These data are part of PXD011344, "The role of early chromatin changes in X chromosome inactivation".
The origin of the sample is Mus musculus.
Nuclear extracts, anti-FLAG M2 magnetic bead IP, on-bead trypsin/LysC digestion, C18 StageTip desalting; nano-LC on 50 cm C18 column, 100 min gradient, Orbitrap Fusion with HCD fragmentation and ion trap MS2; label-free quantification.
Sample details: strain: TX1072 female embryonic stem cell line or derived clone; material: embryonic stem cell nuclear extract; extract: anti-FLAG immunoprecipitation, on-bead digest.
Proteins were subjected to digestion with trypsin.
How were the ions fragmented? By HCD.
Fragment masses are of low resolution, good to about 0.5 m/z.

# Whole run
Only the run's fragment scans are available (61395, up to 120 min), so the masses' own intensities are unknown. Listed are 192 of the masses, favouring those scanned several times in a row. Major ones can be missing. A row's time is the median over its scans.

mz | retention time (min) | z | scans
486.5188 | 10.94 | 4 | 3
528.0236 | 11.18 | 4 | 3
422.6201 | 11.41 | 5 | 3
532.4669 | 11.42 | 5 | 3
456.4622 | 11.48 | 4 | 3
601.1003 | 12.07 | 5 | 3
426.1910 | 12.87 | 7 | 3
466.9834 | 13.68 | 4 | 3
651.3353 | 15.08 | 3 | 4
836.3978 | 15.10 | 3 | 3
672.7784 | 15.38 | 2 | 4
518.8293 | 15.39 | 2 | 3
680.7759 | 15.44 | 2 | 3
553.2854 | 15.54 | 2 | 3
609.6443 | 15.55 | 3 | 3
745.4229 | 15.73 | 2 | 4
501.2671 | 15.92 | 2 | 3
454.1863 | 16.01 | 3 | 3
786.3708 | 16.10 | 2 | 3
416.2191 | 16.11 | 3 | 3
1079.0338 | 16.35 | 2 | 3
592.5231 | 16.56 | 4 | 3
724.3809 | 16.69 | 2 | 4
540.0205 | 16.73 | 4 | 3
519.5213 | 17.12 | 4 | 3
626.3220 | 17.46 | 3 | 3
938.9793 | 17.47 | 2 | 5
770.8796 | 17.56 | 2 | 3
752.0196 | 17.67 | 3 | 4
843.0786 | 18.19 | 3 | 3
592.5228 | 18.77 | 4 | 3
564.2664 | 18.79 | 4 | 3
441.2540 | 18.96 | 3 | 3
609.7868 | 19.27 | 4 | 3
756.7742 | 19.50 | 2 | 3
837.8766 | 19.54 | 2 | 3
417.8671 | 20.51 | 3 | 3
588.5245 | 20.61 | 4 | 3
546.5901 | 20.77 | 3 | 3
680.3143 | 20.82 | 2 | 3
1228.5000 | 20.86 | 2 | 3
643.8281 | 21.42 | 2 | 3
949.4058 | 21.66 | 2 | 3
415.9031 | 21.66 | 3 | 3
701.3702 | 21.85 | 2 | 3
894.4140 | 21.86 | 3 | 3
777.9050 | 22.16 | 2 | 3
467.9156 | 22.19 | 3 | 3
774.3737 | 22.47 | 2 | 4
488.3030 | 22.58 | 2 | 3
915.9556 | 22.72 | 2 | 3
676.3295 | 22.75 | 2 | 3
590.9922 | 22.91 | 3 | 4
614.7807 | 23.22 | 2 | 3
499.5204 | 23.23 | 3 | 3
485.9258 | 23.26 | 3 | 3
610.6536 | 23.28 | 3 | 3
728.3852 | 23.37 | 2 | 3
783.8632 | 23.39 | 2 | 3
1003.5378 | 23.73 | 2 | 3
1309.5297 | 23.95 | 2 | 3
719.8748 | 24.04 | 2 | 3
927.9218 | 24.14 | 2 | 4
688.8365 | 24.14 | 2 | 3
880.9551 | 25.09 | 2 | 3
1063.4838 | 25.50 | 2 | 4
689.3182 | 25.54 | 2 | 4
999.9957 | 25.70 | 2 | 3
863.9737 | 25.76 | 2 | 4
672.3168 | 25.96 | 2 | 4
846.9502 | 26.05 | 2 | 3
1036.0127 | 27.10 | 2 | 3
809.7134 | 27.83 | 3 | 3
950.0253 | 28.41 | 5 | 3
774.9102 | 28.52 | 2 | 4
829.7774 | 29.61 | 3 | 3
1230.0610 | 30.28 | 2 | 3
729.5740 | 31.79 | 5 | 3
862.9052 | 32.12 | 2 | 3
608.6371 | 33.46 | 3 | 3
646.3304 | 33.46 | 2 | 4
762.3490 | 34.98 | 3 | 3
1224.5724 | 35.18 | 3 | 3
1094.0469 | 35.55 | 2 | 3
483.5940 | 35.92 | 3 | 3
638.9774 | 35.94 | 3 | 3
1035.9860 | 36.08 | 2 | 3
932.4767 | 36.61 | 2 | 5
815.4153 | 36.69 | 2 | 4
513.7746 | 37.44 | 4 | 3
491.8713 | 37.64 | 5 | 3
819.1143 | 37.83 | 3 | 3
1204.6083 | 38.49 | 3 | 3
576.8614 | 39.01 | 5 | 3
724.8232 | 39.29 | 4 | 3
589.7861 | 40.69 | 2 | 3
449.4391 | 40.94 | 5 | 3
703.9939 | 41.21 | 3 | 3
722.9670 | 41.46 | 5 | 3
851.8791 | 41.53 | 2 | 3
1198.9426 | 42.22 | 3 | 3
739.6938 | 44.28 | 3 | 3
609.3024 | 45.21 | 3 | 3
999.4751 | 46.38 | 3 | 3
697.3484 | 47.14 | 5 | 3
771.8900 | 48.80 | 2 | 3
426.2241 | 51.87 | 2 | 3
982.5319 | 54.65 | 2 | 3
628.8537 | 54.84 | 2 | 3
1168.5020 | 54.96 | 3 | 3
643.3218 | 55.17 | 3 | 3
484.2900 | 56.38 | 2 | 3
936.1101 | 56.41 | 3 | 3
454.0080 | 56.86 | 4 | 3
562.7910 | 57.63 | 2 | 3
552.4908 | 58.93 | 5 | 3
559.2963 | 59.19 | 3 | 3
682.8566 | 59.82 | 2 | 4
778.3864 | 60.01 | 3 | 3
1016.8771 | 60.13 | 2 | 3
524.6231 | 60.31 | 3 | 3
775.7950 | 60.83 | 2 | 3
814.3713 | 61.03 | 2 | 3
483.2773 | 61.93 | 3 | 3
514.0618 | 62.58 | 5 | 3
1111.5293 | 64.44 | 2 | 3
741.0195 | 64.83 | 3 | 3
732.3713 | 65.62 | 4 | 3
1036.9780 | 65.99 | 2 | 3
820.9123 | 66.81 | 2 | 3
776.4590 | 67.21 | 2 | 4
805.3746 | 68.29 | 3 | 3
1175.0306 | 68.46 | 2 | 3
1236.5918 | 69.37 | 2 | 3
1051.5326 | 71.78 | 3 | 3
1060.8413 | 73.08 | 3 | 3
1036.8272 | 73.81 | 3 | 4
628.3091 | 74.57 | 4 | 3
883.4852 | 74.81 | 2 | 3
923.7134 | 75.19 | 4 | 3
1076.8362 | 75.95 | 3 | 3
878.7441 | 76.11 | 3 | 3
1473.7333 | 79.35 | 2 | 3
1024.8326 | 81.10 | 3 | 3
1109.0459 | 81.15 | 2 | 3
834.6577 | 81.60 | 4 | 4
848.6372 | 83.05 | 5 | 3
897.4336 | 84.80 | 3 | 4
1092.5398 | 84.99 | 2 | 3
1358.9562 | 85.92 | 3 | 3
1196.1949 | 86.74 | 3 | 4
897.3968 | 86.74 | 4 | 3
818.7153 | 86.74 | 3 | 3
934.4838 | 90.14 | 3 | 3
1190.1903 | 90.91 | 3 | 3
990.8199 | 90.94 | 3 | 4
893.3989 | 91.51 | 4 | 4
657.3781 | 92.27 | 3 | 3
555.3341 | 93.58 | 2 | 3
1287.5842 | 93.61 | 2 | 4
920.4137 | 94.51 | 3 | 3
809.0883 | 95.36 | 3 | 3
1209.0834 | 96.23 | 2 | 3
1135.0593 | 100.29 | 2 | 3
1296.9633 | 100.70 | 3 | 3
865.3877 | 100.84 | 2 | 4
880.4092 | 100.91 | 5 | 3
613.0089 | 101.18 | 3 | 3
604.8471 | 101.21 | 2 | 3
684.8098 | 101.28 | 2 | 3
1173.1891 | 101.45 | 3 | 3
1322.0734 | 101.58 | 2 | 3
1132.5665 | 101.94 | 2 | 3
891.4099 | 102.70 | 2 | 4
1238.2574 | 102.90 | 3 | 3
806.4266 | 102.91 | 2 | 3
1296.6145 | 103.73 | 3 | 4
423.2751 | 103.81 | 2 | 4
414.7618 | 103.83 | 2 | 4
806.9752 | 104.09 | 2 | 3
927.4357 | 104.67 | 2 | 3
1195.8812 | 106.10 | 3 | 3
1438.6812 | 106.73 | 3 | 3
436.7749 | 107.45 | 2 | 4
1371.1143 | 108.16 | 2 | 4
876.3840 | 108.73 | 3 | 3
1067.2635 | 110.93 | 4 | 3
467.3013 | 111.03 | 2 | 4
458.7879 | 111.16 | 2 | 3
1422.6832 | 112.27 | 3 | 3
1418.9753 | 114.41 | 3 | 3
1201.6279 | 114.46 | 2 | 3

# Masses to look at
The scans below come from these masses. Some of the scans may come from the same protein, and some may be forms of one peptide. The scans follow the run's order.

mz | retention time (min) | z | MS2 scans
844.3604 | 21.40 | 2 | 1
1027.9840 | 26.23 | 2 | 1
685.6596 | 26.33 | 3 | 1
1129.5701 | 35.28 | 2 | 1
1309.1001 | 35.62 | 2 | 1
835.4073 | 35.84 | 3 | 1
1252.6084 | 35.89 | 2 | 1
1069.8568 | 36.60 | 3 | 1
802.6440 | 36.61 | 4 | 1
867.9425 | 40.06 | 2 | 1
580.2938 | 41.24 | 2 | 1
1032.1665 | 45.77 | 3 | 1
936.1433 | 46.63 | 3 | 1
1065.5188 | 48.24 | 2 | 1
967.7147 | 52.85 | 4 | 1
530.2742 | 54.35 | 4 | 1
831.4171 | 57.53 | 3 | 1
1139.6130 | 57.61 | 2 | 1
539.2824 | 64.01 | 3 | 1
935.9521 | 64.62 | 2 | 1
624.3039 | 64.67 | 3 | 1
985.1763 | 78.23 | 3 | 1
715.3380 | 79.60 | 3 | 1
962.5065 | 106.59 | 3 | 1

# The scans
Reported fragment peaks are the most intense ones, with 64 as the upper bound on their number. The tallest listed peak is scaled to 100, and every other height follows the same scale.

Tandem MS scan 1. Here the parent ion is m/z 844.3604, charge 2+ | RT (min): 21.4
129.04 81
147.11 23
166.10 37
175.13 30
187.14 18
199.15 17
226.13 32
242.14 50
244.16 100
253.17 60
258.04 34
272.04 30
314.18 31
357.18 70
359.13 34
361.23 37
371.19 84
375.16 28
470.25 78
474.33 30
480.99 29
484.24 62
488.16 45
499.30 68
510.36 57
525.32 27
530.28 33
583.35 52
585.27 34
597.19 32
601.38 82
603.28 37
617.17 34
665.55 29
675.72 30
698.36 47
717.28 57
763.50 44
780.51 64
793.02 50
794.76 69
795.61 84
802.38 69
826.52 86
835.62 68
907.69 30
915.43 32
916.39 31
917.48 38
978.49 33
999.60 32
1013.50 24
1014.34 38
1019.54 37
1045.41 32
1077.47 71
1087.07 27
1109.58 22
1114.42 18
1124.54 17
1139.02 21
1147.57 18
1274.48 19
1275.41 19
Top candidate: SSTPKGDM(+15.99)SAVNDESF 0.90
Source protein: RING1 and YY1-binding protein (Rybp, Q8CCI5)
Marked peaks: 147.11 -> a2; 166.10 -> y1; 175.13 -> b2; 253.17 -> y2; 258.04 -> b3-H2O; 484.24 -> b5-NH3; 835.62 -> p-H2O²⁺; 978.49 -> b10; 1077.47 -> b11

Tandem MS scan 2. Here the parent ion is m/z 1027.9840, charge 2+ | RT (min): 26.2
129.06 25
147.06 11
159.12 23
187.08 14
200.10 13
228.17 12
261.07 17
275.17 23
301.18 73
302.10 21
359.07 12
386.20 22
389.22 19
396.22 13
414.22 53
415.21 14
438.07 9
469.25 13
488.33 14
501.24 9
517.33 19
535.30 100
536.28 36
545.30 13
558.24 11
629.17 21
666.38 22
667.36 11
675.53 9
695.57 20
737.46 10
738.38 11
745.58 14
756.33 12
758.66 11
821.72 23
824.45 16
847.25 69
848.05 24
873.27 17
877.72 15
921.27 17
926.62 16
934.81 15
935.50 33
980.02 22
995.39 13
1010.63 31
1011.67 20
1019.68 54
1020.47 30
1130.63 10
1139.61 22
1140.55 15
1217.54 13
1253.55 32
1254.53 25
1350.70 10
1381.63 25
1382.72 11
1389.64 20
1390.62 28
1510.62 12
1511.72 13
Top candidate: SVNLMEQNSNNSAMPYKK 0.99
Source protein: Supervillin (Svil, Q8K4L3)
Marked peaks: 129.06 -> y1-H2O; 147.06 -> y1; 159.12 -> a2; 187.08 -> b2; 275.17 -> y2; 301.18 -> b3; 386.20 -> a4; 396.22 -> b4-H2O; 414.22 -> b4; 415.21 -> b4+i; 517.33 -> y4-H2O or a5; 535.30 -> y4; 536.28 -> y4+i; 545.30 -> b5; 666.38 -> y5; 667.36 -> y5+i; 737.46 -> y6; 824.45 -> y7; 1139.61 -> y10; 1140.55 -> y10+i; 1253.55 -> y11; 1254.53 -> y11+i; 1381.63 -> y12; 1382.72 -> y12+i; 1389.64 -> b13; 1510.62 -> y13; 1511.72 -> y13+i

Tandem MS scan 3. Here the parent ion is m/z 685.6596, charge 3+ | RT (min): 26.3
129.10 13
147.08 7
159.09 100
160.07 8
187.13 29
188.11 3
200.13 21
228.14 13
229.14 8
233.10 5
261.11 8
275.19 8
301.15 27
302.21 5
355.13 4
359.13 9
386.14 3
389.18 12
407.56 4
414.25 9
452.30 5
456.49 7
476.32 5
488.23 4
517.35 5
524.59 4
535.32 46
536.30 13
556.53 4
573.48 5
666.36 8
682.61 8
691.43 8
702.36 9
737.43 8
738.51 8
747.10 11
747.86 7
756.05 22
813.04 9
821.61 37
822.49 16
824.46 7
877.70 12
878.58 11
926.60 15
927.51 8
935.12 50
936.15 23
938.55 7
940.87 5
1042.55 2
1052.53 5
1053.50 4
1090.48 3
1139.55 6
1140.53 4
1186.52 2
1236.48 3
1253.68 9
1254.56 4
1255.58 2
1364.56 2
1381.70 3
The same neutral mass as scan 2, at another charge and at about the same time. Recurring here: scan 2's y2, y4, y5, y6, y7, y10, y11 and y12.
Top candidate: SVNLMEQNSNNSAMPYKK 0.99
Source protein: Supervillin (Svil, Q8K4L3)
Marked peaks: 129.10 -> y1-H2O; 147.08 -> y1; 159.09 -> a2; 187.13 -> b2; 275.19 -> y2; 301.15 -> b3; 414.25 -> b4; 535.32 -> y4; 536.30 -> y4+i; 666.36 -> y5; 691.43 -> y12²⁺; 737.43 -> y6; 747.10 -> y13-H2O²⁺; 756.05 -> y13²⁺; 821.61 -> y14²⁺; 824.46 -> y7; 877.70 -> y15²⁺; 935.12 -> y16²⁺; 938.55 -> y8; 1052.53 -> y9; 1139.55 -> y10; 1140.53 -> y10+i; 1253.68 -> y11; 1254.56 -> y11+i; 1381.70 -> y12

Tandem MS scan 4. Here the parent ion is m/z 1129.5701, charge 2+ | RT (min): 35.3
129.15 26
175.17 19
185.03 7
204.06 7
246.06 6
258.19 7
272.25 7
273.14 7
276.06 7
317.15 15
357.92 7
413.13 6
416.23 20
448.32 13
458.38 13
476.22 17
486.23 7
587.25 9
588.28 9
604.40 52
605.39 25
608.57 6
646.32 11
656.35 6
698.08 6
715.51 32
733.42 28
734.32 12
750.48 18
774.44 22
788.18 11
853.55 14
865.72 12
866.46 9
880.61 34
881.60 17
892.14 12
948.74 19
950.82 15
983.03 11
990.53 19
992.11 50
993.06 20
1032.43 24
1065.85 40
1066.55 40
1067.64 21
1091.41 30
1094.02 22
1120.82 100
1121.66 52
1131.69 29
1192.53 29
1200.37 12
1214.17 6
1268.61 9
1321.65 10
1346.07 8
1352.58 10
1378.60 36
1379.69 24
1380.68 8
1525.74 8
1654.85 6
Top candidate: KFSLKEFGETTSEQTEVAAR 0.99
Source protein: Supervillin (Svil, Q8K4L3)
Marked peaks: 175.17 -> y1; 246.06 -> y2; 258.19 -> b2-H2O; 276.06 -> b2; 317.15 -> y3; 416.23 -> y4; 448.32 -> a4; 458.38 -> b4-H2O; 476.22 -> b4; 587.25 -> b5-NH3; 604.40 -> b5; 605.39 -> b5+i; 646.32 -> y6; 715.51 -> b6-H2O; 733.42 -> b6; 734.32 -> b6+i; 774.44 -> y7; 880.61 -> b7; 881.60 -> b7+i; 892.14 -> y16²⁺; 948.74 -> y17²⁺; 983.03 -> y18-H2O²⁺; 990.53 -> y9; 992.11 -> y18²⁺; 1065.85 -> y19²⁺; 1066.55 -> b9; 1067.64 -> b9+i; 1091.41 -> y10; 1120.82 -> p-H2O²⁺; 1192.53 -> y11; 1268.61 -> b11; 1321.65 -> y12; 1378.60 -> y13; 1379.69 -> y13+i; 1525.74 -> y14; 1654.85 -> y15

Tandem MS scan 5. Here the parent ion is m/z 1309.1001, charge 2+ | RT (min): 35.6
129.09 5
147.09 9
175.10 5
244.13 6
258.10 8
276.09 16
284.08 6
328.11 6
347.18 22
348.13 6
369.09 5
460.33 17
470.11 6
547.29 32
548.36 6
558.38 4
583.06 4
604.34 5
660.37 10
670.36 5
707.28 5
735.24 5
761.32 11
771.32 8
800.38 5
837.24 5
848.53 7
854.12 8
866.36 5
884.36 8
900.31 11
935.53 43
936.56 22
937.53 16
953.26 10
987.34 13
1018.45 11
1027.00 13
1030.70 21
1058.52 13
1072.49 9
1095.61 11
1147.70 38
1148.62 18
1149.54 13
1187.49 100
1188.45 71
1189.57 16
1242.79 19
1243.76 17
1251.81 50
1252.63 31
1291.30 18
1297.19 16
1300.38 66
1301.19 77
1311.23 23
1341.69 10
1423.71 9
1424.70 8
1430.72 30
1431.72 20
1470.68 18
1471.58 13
Top candidate: DQANEGRESAEPGEPDSSTLSLAEK 0.99
Source protein: Supervillin (Svil, Q8K4L3)
Marked peaks: 129.09 -> y1-H2O; 147.09 -> y1; 244.13 -> b2; 258.10 -> y2-H2O; 276.09 -> y2; 347.18 -> y3; 460.33 -> y4; 547.29 -> y5; 548.36 -> y5+i; 558.38 -> b5; 660.37 -> y6; 761.32 -> y7; 771.32 -> b7; 848.53 -> y8; 900.31 -> b8; 935.53 -> y9; 936.56 -> y9+i; 987.34 -> b9; 1030.70 -> y20²⁺; 1058.52 -> b10; 1147.70 -> y11; 1148.62 -> y11+i; 1187.49 -> b11; 1188.45 -> b11+i; 1242.79 -> y24-H2O²⁺; 1251.81 -> y24²⁺; 1300.38 -> p-H2O²⁺; 1341.69 -> b13; 1430.72 -> y14; 1431.72 -> y14+i; 1470.68 -> b14; 1471.58 -> b14+i

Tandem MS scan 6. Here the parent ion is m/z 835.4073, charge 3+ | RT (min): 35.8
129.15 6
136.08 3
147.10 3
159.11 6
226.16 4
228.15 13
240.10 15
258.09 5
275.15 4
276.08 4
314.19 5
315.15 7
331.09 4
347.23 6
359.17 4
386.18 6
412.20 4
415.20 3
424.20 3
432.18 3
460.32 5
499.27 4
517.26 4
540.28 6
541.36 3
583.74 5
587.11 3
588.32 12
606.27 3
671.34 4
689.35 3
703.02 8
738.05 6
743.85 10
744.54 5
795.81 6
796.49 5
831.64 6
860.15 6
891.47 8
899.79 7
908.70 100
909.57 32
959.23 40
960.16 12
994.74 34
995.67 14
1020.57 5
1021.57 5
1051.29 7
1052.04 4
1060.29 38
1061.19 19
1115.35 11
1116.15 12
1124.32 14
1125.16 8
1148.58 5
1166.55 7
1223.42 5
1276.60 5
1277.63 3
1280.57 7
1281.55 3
Top candidate: ASVQMATPGAWKQQESSEQLAEK 0.99
Source protein: Supervillin (Svil, Q8K4L3)
Marked peaks: 129.15 -> y1-H2O; 147.10 -> y1; 240.10 -> b3-H2O; 276.08 -> y2; 347.23 -> y3; 386.18 -> b4; 460.32 -> y4; 499.27 -> b5-H2O; 517.26 -> b5; 588.32 -> y5 or b6; 671.34 -> b7-H2O; 689.35 -> b7; 703.02 -> y12²⁺; 743.85 -> y20-H2O³⁺; 795.81 -> y13²⁺; 831.64 -> y14²⁺; 860.15 -> y15²⁺; 891.47 -> y8; 908.70 -> y16²⁺; 959.23 -> y17²⁺ or b18²⁺; 994.74 -> y18²⁺; 1020.57 -> y9; 1060.29 -> y19²⁺; 1115.35 -> b21²⁺ or y20-H2O²⁺; 1124.32 -> y20²⁺; 1148.58 -> y10; 1276.60 -> y11; 1277.63 -> y11+i

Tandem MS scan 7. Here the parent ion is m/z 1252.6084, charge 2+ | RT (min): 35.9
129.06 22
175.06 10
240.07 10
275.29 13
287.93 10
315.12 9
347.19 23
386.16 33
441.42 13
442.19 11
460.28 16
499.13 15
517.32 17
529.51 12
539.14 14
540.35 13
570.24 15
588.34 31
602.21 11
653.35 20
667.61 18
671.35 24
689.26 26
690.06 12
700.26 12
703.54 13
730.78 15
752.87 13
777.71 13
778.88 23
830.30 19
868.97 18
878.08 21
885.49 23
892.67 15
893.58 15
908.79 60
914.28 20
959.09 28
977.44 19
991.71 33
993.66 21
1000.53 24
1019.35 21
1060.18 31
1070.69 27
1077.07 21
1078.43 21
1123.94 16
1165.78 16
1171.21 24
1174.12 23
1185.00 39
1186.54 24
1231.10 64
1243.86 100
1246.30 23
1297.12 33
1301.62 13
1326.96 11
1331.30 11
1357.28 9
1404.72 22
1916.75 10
The same neutral mass as scan 6, in a different charge state and at about the same time. Shared peaks include scan 6's b4, b5, b7, y3, y4, y16²⁺ and y19²⁺.
Top candidate: ASVQMATPGAWKQQESSEQLAEK 0.90
Source protein: Supervillin (Svil, Q8K4L3)
Marked peaks: 129.06 -> y1-H2O; 240.07 -> b3-H2O; 347.19 -> y3; 386.16 -> b4; 460.28 -> y4; 499.13 -> b5-H2O; 517.32 -> b5; 570.24 -> b6-H2O; 588.34 -> y5; 671.35 -> b7-H2O; 689.26 -> b7; 690.06 -> b7+i; 700.26 -> y6-NH3; 908.79 -> y16²⁺; 959.09 -> y17²⁺ or b18²⁺; 1060.18 -> y19²⁺; 1243.86 -> p-H2O²⁺; 1404.72 -> y12; 1916.75 -> b18 or y17

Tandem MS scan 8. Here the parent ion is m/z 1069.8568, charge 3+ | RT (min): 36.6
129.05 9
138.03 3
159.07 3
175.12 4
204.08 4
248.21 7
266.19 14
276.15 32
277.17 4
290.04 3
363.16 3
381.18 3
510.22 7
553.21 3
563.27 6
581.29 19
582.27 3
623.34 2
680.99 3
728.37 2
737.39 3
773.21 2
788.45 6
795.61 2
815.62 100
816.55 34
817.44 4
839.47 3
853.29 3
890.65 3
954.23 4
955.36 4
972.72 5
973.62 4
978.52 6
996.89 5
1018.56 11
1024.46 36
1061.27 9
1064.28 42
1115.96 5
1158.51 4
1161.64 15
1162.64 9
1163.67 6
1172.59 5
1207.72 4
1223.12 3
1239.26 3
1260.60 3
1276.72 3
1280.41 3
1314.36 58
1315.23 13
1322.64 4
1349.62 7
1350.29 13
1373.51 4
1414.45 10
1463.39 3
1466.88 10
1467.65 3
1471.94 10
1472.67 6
Top candidate: HKDEAPSQELELQSSRAEGPGAEASVLDTR 0.90
Source protein: Supervillin (Svil, Q8K4L3)
Marked peaks: 175.12 -> y1; 248.21 -> b2-H2O; 266.19 -> b2; 276.15 -> y2; 363.16 -> b3-H2O; 381.18 -> b3; 510.22 -> b4; 563.27 -> b5-H2O; 581.29 -> b5; 582.27 -> b5+i; 737.39 -> a7; 954.23 -> b17²⁺; 1018.56 -> y10; 1024.46 -> y29³⁺; 1064.28 -> p-H2O³⁺; 1172.59 -> y12; 1314.36 -> y25²⁺; 1414.45 -> y27²⁺; 1466.88 -> b28²⁺; 1471.94 -> y28²⁺

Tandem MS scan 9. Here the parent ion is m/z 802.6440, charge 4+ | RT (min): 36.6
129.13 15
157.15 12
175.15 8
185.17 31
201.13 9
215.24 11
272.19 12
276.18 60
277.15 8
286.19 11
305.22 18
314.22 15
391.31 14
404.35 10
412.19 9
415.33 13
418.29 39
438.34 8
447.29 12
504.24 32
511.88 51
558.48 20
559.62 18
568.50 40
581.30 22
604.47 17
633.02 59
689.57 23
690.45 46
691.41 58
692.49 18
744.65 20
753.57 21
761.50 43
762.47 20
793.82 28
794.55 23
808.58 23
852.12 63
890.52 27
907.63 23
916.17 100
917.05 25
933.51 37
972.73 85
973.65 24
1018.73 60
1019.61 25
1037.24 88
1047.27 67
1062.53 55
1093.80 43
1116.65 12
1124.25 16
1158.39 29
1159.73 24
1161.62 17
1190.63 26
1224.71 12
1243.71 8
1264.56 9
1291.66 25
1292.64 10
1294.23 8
The same neutral mass as scan 8, at another charge and at about the same time. Shared peaks include that scan's b5, y1 and y2.
Top candidate: HKDEAPSQELELQSSRAEGPGAEASVLDTR 0.99
Source protein: Supervillin (Svil, Q8K4L3)
Marked peaks: 157.15 -> y1-H2O; 175.15 -> y1; 276.18 -> y2; 391.31 -> y3; 447.29 -> b8²⁺; 504.24 -> y4; 511.88 -> b9²⁺; 558.48 -> y11²⁺; 568.50 -> b10²⁺ or y17³⁺; 581.30 -> b5; 633.02 -> b11²⁺; 689.57 -> b12²⁺; 690.45 -> y6; 753.57 -> b13²⁺; 761.50 -> y7; 762.47 -> y7+i; 808.58 -> y16²⁺; 852.12 -> y17²⁺; 890.52 -> y8; 916.17 -> y18²⁺; 972.73 -> y19²⁺; 1018.73 -> b18²⁺; 1037.24 -> y20²⁺; 1047.27 -> b19²⁺; 1093.80 -> y21²⁺; 1124.25 -> b21²⁺; 1158.39 -> y22²⁺; 1159.73 -> b22²⁺; 1264.56 -> b11; 1294.23 -> b25-H2O²⁺

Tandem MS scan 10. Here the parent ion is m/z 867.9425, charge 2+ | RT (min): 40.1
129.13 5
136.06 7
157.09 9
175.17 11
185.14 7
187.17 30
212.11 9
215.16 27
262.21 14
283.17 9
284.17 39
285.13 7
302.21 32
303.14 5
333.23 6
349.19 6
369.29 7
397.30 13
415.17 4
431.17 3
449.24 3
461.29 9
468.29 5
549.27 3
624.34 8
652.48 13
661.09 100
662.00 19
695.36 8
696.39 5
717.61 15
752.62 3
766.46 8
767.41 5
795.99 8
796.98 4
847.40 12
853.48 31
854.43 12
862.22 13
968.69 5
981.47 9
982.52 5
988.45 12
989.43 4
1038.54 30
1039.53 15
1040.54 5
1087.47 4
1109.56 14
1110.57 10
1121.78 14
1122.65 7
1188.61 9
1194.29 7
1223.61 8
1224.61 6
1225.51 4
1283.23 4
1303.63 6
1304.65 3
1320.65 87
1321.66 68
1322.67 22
Top candidate: TISLPNAGQSAAYQASR 0.99
Source protein: Histone-lysine N-methyltransferase SETD5 (Setd5, Q5XJV7)
Marked peaks: 136.06 -> immonium Y; 157.09 -> y1-H2O; 175.17 -> y1; 187.17 -> a2; 215.16 -> b2; 262.21 -> y2; 284.17 -> b3-H2O; 302.21 -> b3; 333.23 -> y3; 397.30 -> b4-H2O; 415.17 -> b4; 461.29 -> y4; 624.34 -> y5; 661.09 -> y13²⁺; 695.36 -> y6; 696.39 -> y6+i; 717.61 -> y14²⁺; 766.46 -> y7; 767.41 -> y7+i; 853.48 -> y8; 854.43 -> y8+i; 981.47 -> y9; 982.52 -> y9+i; 1038.54 -> y10; 1039.53 -> y10+i; 1040.54 -> b11; 1109.56 -> y11; 1110.57 -> y11+i; 1223.61 -> y12; 1224.61 -> y12+i; 1303.63 -> y13-NH3; 1304.65 -> y13-NH3+i; 1320.65 -> y13; 1321.66 -> y13+i

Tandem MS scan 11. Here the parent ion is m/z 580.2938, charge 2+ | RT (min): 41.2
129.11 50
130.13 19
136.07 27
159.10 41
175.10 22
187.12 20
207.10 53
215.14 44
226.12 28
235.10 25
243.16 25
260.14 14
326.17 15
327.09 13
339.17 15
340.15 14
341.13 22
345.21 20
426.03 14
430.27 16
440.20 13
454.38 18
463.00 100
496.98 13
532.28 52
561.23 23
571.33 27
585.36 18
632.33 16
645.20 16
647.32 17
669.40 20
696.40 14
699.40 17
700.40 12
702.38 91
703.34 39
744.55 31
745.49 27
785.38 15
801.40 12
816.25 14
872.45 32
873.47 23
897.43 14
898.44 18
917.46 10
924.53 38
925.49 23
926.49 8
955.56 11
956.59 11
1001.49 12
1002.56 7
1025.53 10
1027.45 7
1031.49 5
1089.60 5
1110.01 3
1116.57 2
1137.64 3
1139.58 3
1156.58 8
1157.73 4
Top candidate: SAEGIGLPMER 0.95
Source protein: Supervillin (Svil, Q8K4L3)
Marked peaks: 159.10 -> b2; 175.10 -> y1; 260.14 -> a3; 345.21 -> b4; 430.27 -> a5; 440.20 -> b5-H2O; 532.28 -> y4; 571.33 -> p-H2O²⁺; 702.38 -> y6; 703.34 -> y6+i; 872.45 -> y8; 1001.49 -> y9; 1002.56 -> y9+i

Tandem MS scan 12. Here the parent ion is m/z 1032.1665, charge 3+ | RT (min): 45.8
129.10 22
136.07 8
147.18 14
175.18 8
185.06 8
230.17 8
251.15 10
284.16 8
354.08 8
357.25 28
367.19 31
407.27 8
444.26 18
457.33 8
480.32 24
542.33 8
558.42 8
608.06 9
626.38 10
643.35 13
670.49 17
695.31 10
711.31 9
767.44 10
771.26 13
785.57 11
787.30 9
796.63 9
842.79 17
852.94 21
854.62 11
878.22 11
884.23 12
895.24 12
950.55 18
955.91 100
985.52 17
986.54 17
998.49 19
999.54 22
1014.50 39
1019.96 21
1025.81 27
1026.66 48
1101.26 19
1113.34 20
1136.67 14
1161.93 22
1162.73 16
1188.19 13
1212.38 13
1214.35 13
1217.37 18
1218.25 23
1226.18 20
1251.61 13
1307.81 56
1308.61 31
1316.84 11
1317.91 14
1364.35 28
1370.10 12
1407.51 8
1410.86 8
Top candidate: TQHLYQSNETSNSSSICKDNADLLSPLK picked at isotope +1 0.90
Source protein: Histone-lysine N-methyltransferase SETD5 (Setd5, Q5XJV7)
Marked peaks: 129.10 -> y1-H2O; 136.07 -> immonium Y; 147.18 -> y1; 230.17 -> b2; 357.25 -> y3; 367.19 -> b3; 444.26 -> y4; 480.32 -> b4; 558.42 -> y16-H2O³⁺; 643.35 -> b5; 670.49 -> y6; 767.44 -> y7-H2O; 771.26 -> b6; 785.57 -> y7; 955.91 -> y26³⁺; 998.49 -> y27³⁺; 1025.81 -> p-H2O³⁺; 1161.93 -> y22²⁺; 1226.18 -> y23²⁺; 1307.81 -> y24²⁺; 1316.84 -> y12 or b24-H2O²⁺; 1364.35 -> y25²⁺

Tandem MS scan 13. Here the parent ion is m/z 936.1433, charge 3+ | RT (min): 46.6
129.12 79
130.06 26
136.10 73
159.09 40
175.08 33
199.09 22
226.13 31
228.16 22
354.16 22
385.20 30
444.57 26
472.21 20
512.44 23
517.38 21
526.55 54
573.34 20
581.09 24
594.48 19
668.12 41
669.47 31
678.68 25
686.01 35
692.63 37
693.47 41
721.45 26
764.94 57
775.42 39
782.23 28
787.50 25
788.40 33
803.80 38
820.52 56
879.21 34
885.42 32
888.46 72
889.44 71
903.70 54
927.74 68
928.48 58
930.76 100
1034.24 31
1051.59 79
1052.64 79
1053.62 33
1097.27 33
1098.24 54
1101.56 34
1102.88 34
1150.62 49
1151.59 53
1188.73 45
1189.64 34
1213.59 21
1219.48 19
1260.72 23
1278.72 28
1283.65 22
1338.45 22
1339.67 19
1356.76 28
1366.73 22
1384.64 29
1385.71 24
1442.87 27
Top candidate: TGRSEMLLYVQSGPVSQDATLTSHTK 0.99
Source protein: Supervillin (Svil, Q8K4L3)
Marked peaks: 129.12 -> y1-H2O; 136.10 -> immonium Y; 159.09 -> b2; 385.20 -> y3; 472.21 -> y4; 526.55 -> b9²⁺; 573.34 -> y5; 692.63 -> y13²⁺; 721.45 -> y14²⁺; 764.94 -> y15²⁺; 775.42 -> b7; 787.50 -> y7; 888.46 -> b8; 1051.59 -> b9; 1101.56 -> y10; 1150.62 -> b10; 1188.73 -> y11; 1189.64 -> y11+i; 1260.72 -> b11-H2O; 1278.72 -> b11; 1366.73 -> y13-H2O; 1384.64 -> y13; 1385.71 -> y13+i

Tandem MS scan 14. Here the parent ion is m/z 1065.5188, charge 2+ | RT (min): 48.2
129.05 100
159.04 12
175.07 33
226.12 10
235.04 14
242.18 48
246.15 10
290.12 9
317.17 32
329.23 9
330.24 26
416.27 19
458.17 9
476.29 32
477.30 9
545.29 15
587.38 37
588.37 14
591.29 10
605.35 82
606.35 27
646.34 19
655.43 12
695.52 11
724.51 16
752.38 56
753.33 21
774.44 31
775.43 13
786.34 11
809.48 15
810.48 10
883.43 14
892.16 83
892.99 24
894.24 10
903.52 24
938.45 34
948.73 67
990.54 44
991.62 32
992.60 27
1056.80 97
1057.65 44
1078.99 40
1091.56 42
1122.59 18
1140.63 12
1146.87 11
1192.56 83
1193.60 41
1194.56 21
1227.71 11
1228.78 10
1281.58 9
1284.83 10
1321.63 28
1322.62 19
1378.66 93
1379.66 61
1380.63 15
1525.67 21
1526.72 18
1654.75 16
Relative to scan 4, the neutral mass is about 128.10 Da lighter. Shared peaks include scan 4's y10, y11, y12, y13, y14, y15, y16²⁺ and y17²⁺. Moved by the same mass: scan 4's b5 to 476.29 (b4 here), b6 to 605.35 (b5 here), b7 to 752.38 (b6 here), b9 to 938.45 (b8 here), b11 to 1140.63 (b10 here).
Top candidate: FSLKEFGETTSEQTEVAAR 0.99
Source protein: Supervillin (Svil, Q8K4L3)
Marked peaks: 175.07 -> y1; 235.04 -> b2; 246.15 -> y2; 317.17 -> y3; 330.24 -> b3-H2O; 416.27 -> y4; 458.17 -> b4-H2O; 476.29 -> b4; 477.30 -> b4+i; 545.29 -> y5; 587.38 -> b5-H2O; 605.35 -> b5; 606.35 -> b5+i; 646.34 -> y6; 752.38 -> b6; 753.33 -> b6+i; 774.44 -> y7; 775.43 -> y7+i; 809.48 -> b7; 810.48 -> b7+i; 892.16 -> y16²⁺; 903.52 -> y8; 938.45 -> b8; 948.73 -> y17²⁺; 990.54 -> y9; 991.62 -> y9+i; 1056.80 -> p-H2O²⁺; 1091.56 -> y10; 1122.59 -> b10-H2O; 1140.63 -> b10; 1192.56 -> y11; 1193.60 -> y11+i; 1227.71 -> b11; 1228.78 -> b11+i; 1321.63 -> y12; 1322.62 -> y12+i; 1378.66 -> y13; 1379.66 -> y13+i; 1525.67 -> y14; 1526.72 -> y14+i; 1654.75 -> y15

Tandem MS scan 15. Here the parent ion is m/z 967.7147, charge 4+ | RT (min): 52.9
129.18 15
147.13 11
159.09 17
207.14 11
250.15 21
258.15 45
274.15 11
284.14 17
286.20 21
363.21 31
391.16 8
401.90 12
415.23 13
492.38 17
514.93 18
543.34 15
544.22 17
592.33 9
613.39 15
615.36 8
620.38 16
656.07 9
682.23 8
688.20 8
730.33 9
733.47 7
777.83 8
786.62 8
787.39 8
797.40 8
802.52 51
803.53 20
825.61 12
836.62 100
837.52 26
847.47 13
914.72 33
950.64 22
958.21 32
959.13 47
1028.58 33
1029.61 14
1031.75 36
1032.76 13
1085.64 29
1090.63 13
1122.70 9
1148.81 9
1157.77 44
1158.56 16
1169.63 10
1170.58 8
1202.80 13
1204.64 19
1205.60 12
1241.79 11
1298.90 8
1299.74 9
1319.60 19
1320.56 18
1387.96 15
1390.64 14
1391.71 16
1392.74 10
Top candidate: VAQKGEPSPTWESNITEKESDPADGEGPEPLSSALSK 0.90
Source protein: Histone-lysine N-methyltransferase SETD5 (Setd5, Q5XJV7)
Marked peaks: 129.18 -> y1-H2O; 147.13 -> y1; 159.09 -> immonium W; 401.90 -> y8²⁺; 514.93 -> y10²⁺; 543.34 -> y11²⁺; 592.33 -> y6; 613.39 -> b6; 777.83 -> y16²⁺; 786.62 -> y23³⁺; 797.40 -> b8; 802.52 -> y8; 803.53 -> y8+i; 1028.58 -> y10; 1029.61 -> y10+i; 1085.64 -> y11; 1122.70 -> y22²⁺; 1148.81 -> b21-H2O²⁺; 1157.77 -> b21²⁺; 1241.79 -> b23²⁺

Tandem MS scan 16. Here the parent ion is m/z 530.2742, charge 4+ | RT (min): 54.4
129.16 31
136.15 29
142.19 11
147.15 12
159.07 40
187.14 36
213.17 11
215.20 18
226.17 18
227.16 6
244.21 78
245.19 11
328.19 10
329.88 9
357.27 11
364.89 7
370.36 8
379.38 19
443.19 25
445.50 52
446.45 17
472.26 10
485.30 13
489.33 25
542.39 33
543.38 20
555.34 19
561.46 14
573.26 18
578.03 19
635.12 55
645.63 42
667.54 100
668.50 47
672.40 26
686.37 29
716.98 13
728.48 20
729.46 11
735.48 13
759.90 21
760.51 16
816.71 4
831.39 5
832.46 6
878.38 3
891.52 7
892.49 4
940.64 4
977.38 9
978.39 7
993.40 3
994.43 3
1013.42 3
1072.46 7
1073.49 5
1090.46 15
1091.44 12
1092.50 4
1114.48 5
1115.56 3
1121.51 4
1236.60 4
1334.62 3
Top candidate: LTDDKLVPDDDYWGKIPK 0.99
Source protein: Supervillin (Svil, Q8K4L3)
Marked peaks: 129.16 -> y1-H2O; 136.15 -> immonium Y; 147.15 -> y1; 159.07 -> immonium W; 187.14 -> a2; 215.20 -> b2; 226.17 -> y2-H2O; 244.21 -> y2; 357.27 -> y3; 364.89 -> y6²⁺; 445.50 -> y11³⁺; 485.30 -> y4; 542.39 -> y5; 555.34 -> b5-H2O; 561.46 -> y9²⁺; 573.26 -> b5; 667.54 -> y11²⁺; 686.37 -> b6; 716.98 -> y12²⁺; 728.48 -> y6; 729.46 -> y6+i; 891.52 -> y7; 892.49 -> y7+i; 1121.51 -> y9; 1236.60 -> y10

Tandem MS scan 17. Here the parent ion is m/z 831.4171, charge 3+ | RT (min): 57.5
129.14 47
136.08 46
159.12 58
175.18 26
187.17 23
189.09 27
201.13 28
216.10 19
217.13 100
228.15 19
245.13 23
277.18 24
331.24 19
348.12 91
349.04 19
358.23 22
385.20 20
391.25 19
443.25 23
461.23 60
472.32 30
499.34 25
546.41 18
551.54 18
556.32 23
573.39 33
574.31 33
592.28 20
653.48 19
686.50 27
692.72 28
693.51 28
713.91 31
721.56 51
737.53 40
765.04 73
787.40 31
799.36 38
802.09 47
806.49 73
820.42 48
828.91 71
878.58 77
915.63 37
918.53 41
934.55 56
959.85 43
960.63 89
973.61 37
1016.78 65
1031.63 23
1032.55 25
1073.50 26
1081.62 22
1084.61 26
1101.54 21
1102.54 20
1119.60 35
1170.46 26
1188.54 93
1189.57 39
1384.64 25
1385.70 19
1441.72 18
Compared with scan 13, this peptide measures about 314.18 Da lighter. Shared peaks include that scan's y5, y7, y10, y11, y13, y13²⁺, y14²⁺ and y15²⁺. Moved by the same mass: that scan's b7 to 461.23 (b4 here), b8 to 574.31 (b5 here), b9 to 737.53 (b6 here).
Top candidate: SEMLLYVQSGPVSQDATLTSHTK 0.99
Source protein: Supervillin (Svil, Q8K4L3)
Marked peaks: 129.14 -> y1-H2O; 136.08 -> immonium Y; 189.09 -> a2; 217.13 -> b2; 348.12 -> b3; 385.20 -> y3; 443.25 -> b4-H2O; 461.23 -> b4; 472.32 -> y4; 546.41 -> a5; 551.54 -> y10²⁺; 556.32 -> b5-H2O or y5-NH3; 573.39 -> y5; 574.31 -> b5; 686.50 -> y6; 692.72 -> y13²⁺; 721.56 -> y14²⁺; 737.53 -> b6; 765.04 -> y15²⁺; 787.40 -> y7; 828.91 -> y16²⁺; 878.58 -> y17²⁺; 959.85 -> y18²⁺; 973.61 -> y9; 1016.78 -> y19²⁺; 1073.50 -> y20²⁺; 1084.61 -> y10-NH3; 1101.54 -> y10; 1188.54 -> y11; 1189.57 -> y11+i; 1384.64 -> y13; 1385.70 -> y13+i; 1441.72 -> y14

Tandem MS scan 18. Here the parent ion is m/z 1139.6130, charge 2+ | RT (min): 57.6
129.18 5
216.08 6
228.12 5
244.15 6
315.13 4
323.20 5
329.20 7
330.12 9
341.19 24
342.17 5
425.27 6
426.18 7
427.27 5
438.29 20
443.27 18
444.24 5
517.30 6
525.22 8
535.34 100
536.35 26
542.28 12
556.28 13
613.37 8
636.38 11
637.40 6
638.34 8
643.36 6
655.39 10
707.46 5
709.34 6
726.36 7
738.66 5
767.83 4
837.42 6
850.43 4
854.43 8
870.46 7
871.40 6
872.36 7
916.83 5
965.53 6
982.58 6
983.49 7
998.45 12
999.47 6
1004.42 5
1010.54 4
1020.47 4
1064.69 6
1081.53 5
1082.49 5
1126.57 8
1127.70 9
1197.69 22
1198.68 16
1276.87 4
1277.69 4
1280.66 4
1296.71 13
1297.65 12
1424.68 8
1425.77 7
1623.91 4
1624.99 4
Top candidate: INSQLVAQQVAQQYATPPPPK 0.99
Source protein: RING1 and YY1-binding protein (Rybp, Q8CCI5)
Marked peaks: 129.18 -> y1-H2O; 228.12 -> b2; 244.15 -> y2; 315.13 -> b3; 323.20 -> y3-H2O; 341.19 -> y3; 425.27 -> b4-H2O; 426.18 -> b4-NH3; 438.29 -> y4; 443.27 -> b4; 444.24 -> b4+i; 517.30 -> y5-H2O; 535.34 -> y5; 536.35 -> y5+i; 556.28 -> b5; 636.38 -> y6; 638.34 -> b6-NH3; 655.39 -> b6; 707.46 -> y7; 709.34 -> b7-NH3; 726.36 -> b7; 837.42 -> b8-NH3; 854.43 -> b8; 870.46 -> y8; 965.53 -> b9-NH3; 982.58 -> b9; 998.45 -> y9; 999.47 -> y9+i; 1064.69 -> b10-NH3; 1081.53 -> b10; 1126.57 -> y10; 1197.69 -> y11; 1198.68 -> y11+i; 1280.66 -> b12; 1296.71 -> y12; 1297.65 -> y12+i; 1424.68 -> y13; 1425.77 -> y13+i; 1623.91 -> y15

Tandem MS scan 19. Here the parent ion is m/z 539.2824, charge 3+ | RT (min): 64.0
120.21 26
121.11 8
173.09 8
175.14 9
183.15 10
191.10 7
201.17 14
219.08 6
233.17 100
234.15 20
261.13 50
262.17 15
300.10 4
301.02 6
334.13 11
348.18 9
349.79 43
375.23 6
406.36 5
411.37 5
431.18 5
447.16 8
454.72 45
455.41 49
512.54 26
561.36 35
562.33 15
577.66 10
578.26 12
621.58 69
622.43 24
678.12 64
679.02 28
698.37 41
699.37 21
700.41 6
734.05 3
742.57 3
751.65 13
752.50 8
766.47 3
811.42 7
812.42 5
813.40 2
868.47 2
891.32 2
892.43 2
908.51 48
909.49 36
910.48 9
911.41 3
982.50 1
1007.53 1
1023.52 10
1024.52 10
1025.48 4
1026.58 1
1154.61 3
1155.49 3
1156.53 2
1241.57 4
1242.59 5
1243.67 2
Top candidate: LFLSMDPIHGEISR picked at isotope +1 0.90
Source protein: Midasin (Mdn1, A2ANY6)
Marked peaks: 120.21 -> immonium F; 175.14 -> y1; 233.17 -> a2; 261.13 -> b2; 262.17 -> y2; 349.79 -> y6²⁺; 375.23 -> y3; 406.36 -> y7²⁺; 454.72 -> y8²⁺; 512.54 -> y9²⁺; 561.36 -> y5; 562.33 -> y5+i; 578.26 -> y10²⁺; 621.58 -> y11²⁺; 678.12 -> y12²⁺; 698.37 -> y6; 699.37 -> y6+i; 742.57 -> y13-H2O²⁺; 751.65 -> y13²⁺; 811.42 -> y7; 908.51 -> y8; 909.49 -> y8+i; 1023.52 -> y9; 1154.61 -> y10; 1241.57 -> y11

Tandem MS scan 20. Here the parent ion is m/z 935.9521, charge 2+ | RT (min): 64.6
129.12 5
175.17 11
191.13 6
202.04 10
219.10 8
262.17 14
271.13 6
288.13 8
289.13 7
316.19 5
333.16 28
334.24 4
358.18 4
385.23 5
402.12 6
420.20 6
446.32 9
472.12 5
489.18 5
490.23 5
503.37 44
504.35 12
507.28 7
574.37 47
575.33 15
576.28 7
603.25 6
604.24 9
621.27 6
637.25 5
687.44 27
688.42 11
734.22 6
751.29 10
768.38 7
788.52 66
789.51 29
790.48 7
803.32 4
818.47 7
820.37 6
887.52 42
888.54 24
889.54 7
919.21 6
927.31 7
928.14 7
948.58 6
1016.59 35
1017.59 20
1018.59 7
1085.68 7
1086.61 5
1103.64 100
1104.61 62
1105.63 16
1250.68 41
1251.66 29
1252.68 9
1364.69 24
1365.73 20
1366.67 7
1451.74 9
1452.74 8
Top candidate: MSSNSNFSEVTLAGLASR 0.99
Source protein: Supervillin (Svil, Q8K4L3)
Marked peaks: 175.17 -> y1; 191.13 -> a2; 202.04 -> b2-NH3; 219.10 -> b2; 262.17 -> y2; 288.13 -> b3-H2O; 316.19 -> y3-NH3; 333.16 -> y3; 402.12 -> b4-H2O; 420.20 -> b4; 446.32 -> y4; 489.18 -> b5-H2O; 503.37 -> y5; 504.35 -> y5+i; 507.28 -> b5; 574.37 -> y6; 575.33 -> y6+i; 603.25 -> b6-H2O; 604.24 -> b6-NH3; 621.27 -> b6; 687.44 -> y7; 688.42 -> y7+i; 751.29 -> b7-NH3; 768.38 -> b7; 788.52 -> y8; 789.51 -> y8+i; 887.52 -> y9; 888.54 -> y9+i; 1016.59 -> y10; 1017.59 -> y10+i; 1085.68 -> y11-H2O; 1103.64 -> y11; 1104.61 -> y11+i; 1250.68 -> y12; 1251.66 -> y12+i; 1364.69 -> y13; 1365.73 -> y13+i; 1451.74 -> y14; 1452.74 -> y14+i

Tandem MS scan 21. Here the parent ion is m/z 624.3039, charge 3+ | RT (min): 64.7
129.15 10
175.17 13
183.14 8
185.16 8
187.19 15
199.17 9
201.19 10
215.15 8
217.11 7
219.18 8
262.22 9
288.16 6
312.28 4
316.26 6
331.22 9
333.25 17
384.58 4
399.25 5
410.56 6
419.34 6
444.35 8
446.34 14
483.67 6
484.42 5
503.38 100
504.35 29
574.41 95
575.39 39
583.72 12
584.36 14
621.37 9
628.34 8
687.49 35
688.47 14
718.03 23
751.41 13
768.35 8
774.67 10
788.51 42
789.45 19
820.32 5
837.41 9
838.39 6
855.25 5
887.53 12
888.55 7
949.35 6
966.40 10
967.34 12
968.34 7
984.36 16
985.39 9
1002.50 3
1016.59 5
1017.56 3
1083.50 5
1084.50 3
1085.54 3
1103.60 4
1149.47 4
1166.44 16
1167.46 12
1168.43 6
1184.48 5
The same neutral mass as scan 20, in a different charge state and at about the same time. Shared peaks include that scan's y4, y5, y6, y7, y8, y9, y10 and y11.
Top candidate: MSSNSNFSEVTLAGLASR 0.99
Source protein: Supervillin (Svil, Q8K4L3)
Marked peaks: 175.17 -> y1; 201.19 -> b2-H2O; 219.18 -> b2; 262.22 -> y2; 288.16 -> b3-H2O; 316.26 -> y3-NH3; 333.25 -> y3; 444.35 -> y9²⁺; 446.34 -> y4; 503.38 -> y5; 504.35 -> y5+i; 574.41 -> y6; 575.39 -> y6+i; 583.72 -> b11-H2O²⁺; 621.37 -> b6; 687.49 -> y7; 688.47 -> y7+i; 751.41 -> b7-NH3; 768.35 -> b7; 774.67 -> y15-H2O²⁺; 788.51 -> y8; 789.45 -> y8+i; 837.41 -> b8-H2O; 855.25 -> b8; 887.53 -> y9; 888.55 -> y9+i; 966.40 -> b9-H2O; 984.36 -> b9; 985.39 -> b9+i; 1016.59 -> y10; 1017.56 -> y10+i; 1083.50 -> b10; 1084.50 -> b10+i; 1103.60 -> y11; 1184.48 -> b11

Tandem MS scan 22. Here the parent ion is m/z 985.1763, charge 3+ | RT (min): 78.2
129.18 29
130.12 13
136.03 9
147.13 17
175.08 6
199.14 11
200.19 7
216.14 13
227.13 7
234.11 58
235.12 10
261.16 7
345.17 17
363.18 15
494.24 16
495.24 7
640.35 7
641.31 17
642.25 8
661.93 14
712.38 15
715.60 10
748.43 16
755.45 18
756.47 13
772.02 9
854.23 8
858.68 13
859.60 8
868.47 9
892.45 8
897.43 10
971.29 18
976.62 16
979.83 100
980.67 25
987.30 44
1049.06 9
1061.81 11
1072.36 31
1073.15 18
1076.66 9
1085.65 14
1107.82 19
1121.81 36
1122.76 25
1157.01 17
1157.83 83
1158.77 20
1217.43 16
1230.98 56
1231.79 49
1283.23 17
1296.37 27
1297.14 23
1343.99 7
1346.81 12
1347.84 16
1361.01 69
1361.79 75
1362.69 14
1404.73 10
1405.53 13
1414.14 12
Top candidate: LLAARDDLLQEYTEQRLNVAFMESK 0.99
Source protein: Supervillin (Svil, Q8K4L3)
Marked peaks: 129.18 -> y1-H2O; 136.03 -> immonium Y; 147.13 -> y1; 199.14 -> a2; 216.14 -> y2-H2O; 227.13 -> b2; 234.11 -> y2; 345.17 -> y3-H2O; 363.18 -> y3; 494.24 -> y4; 640.35 -> b6; 641.31 -> y5; 642.25 -> y5+i; 661.93 -> y11²⁺; 712.38 -> y6; 748.43 -> b19³⁺; 755.45 -> b7; 772.02 -> b20³⁺ or y19³⁺; 858.68 -> y14²⁺; 868.47 -> b8; 987.30 -> y16²⁺; 1072.36 -> b18²⁺; 1121.81 -> b19²⁺; 1157.01 -> b20²⁺; 1157.83 -> y19²⁺; 1230.98 -> b21²⁺; 1296.37 -> b22²⁺; 1361.01 -> b23²⁺

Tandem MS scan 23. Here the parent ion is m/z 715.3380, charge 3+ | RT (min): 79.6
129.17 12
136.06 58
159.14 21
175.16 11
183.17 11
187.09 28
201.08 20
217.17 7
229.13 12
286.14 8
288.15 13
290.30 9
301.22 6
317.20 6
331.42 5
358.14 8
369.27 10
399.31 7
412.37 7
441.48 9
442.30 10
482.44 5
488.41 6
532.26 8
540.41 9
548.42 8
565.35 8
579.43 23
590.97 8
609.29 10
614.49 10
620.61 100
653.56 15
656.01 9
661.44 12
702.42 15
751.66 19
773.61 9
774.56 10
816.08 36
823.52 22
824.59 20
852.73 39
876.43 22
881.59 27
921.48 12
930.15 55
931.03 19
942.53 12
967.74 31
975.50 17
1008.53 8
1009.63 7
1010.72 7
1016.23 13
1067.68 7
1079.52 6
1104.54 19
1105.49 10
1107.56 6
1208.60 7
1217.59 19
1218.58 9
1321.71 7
Top candidate: GEVPMEGNLLEVACHCSSLR 0.99
Source protein: Supervillin (Svil, Q8K4L3)
Marked peaks: 159.14 -> a2; 175.16 -> y1; 187.09 -> b2; 286.14 -> b3; 288.15 -> y2; 369.27 -> y10³⁺; 482.44 -> y13³⁺; 488.41 -> y9²⁺; 548.42 -> y5-NH3; 565.35 -> y5; 609.29 -> y11²⁺; 620.61 -> y17³⁺; 653.56 -> y18³⁺; 661.44 -> b13-H2O²⁺; 702.42 -> y6; 751.66 -> y14²⁺; 816.08 -> y15²⁺; 876.43 -> y8; 881.59 -> y16²⁺; 930.15 -> y17²⁺; 975.50 -> y9; 1104.54 -> y10; 1105.49 -> y10+i; 1217.59 -> y11; 1218.58 -> y11+i; 1321.71 -> b13-H2O

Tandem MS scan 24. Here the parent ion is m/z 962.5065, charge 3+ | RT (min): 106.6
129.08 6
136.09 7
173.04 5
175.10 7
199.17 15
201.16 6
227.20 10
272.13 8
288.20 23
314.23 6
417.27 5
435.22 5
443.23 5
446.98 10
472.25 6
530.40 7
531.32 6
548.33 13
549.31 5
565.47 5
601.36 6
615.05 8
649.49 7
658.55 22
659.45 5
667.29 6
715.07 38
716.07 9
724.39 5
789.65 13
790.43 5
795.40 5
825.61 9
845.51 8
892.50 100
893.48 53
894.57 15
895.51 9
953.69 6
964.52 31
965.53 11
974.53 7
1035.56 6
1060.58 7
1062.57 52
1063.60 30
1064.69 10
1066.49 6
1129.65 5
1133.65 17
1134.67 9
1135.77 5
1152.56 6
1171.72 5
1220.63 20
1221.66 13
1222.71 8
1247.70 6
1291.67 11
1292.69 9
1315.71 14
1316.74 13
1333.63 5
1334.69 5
Top candidate: LISFSPTVNTSVSIM(+15.99)ASAVAPTYAGDLR picked at isotope +1 0.85
Source protein: Supervillin (Svil, Q8K4L3)
Marked peaks: 136.09 -> immonium Y; 175.10 -> y1; 199.17 -> a2; 227.20 -> b2; 288.20 -> y2; 314.23 -> b3; 446.98 -> y8²⁺; 530.40 -> b5-H2O; 548.33 -> b5; 549.31 -> b5+i; 715.07 -> b14-H2O²⁺; 795.40 -> y7; 845.51 -> b8; 892.50 -> y8; 893.48 -> y8+i; 1060.58 -> b10; 1062.57 -> y10; 1063.60 -> y10+i; 1129.65 -> b11-H2O; 1133.65 -> y11; 1134.67 -> y11+i; 1220.63 -> y12; 1221.66 -> y12+i; 1291.67 -> y13; 1292.69 -> y13+i; 1315.71 -> b13-H2O; 1316.74 -> b13-H2O+i; 1333.63 -> b13; 1334.69 -> b13+i

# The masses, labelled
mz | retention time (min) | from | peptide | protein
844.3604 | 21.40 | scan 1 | SSTPKGDM(+15.99)SAVNDESF | Rybp
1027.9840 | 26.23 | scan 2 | SVNLMEQNSNNSAMPYKK | Svil
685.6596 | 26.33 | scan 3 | SVNLMEQNSNNSAMPYKK | Svil
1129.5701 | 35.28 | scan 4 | KFSLKEFGETTSEQTEVAAR | Svil
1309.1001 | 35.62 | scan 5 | DQANEGRESAEPGEPDSSTLSLAEK | Svil
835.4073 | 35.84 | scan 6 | ASVQMATPGAWKQQESSEQLAEK | Svil
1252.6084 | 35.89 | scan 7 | ASVQMATPGAWKQQESSEQLAEK | Svil
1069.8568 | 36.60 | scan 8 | HKDEAPSQELELQSSRAEGPGAEASVLDTR | Svil
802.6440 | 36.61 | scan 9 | HKDEAPSQELELQSSRAEGPGAEASVLDTR | Svil
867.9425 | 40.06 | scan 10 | TISLPNAGQSAAYQASR | Setd5
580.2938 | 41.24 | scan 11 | SAEGIGLPMER | Svil
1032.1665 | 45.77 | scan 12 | TQHLYQSNETSNSSSICKDNADLLSPLK picked at isotope +1 | Setd5
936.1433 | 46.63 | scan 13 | TGRSEMLLYVQSGPVSQDATLTSHTK | Svil
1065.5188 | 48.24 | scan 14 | FSLKEFGETTSEQTEVAAR | Svil
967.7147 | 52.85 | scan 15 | VAQKGEPSPTWESNITEKESDPADGEGPEPLSSALSK | Setd5
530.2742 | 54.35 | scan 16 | LTDDKLVPDDDYWGKIPK | Svil
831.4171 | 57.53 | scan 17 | SEMLLYVQSGPVSQDATLTSHTK | Svil
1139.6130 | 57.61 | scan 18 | INSQLVAQQVAQQYATPPPPK | Rybp
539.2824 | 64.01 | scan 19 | LFLSMDPIHGEISR picked at isotope +1 | Mdn1
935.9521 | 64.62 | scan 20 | MSSNSNFSEVTLAGLASR | Svil
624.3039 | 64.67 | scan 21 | MSSNSNFSEVTLAGLASR | Svil
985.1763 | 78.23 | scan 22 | LLAARDDLLQEYTEQRLNVAFMESK | Svil
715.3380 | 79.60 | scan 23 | GEVPMEGNLLEVACHCSSLR | Svil
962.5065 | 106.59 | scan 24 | LISFSPTVNTSVSIM(+15.99)ASAVAPTYAGDLR picked at isotope +1 | Svil

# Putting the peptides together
- Scans 1 and 18: 2 peptides of RING1 and YY1-binding protein (Rybp, Q8CCI5). These scans cover residues 57-77 and 213-228 of its 228 residues.
- Scans 2, 3, 4, 5, 6, 7, 8, 9, 11, 13, 14, 16, 17, 20, 21, 22, 23 and 24: 14 peptides of Supervillin (Svil, Q8K4L3). These scans cover residues 470-495, 523-552, 581-591, 753-777, 827-854, 1009-1028, 1030-1052, 1323-1347, 1354-1371, 1381-1398, 1524-1541 and 1844-1863 of its 2170 residues.
- Scans 10, 12 and 15: 3 peptides of Histone-lysine N-methyltransferase SETD5 (Setd5, Q5XJV7). These scans cover residues 805-832, 1190-1226 and 1387-1403 of its 1441 residues.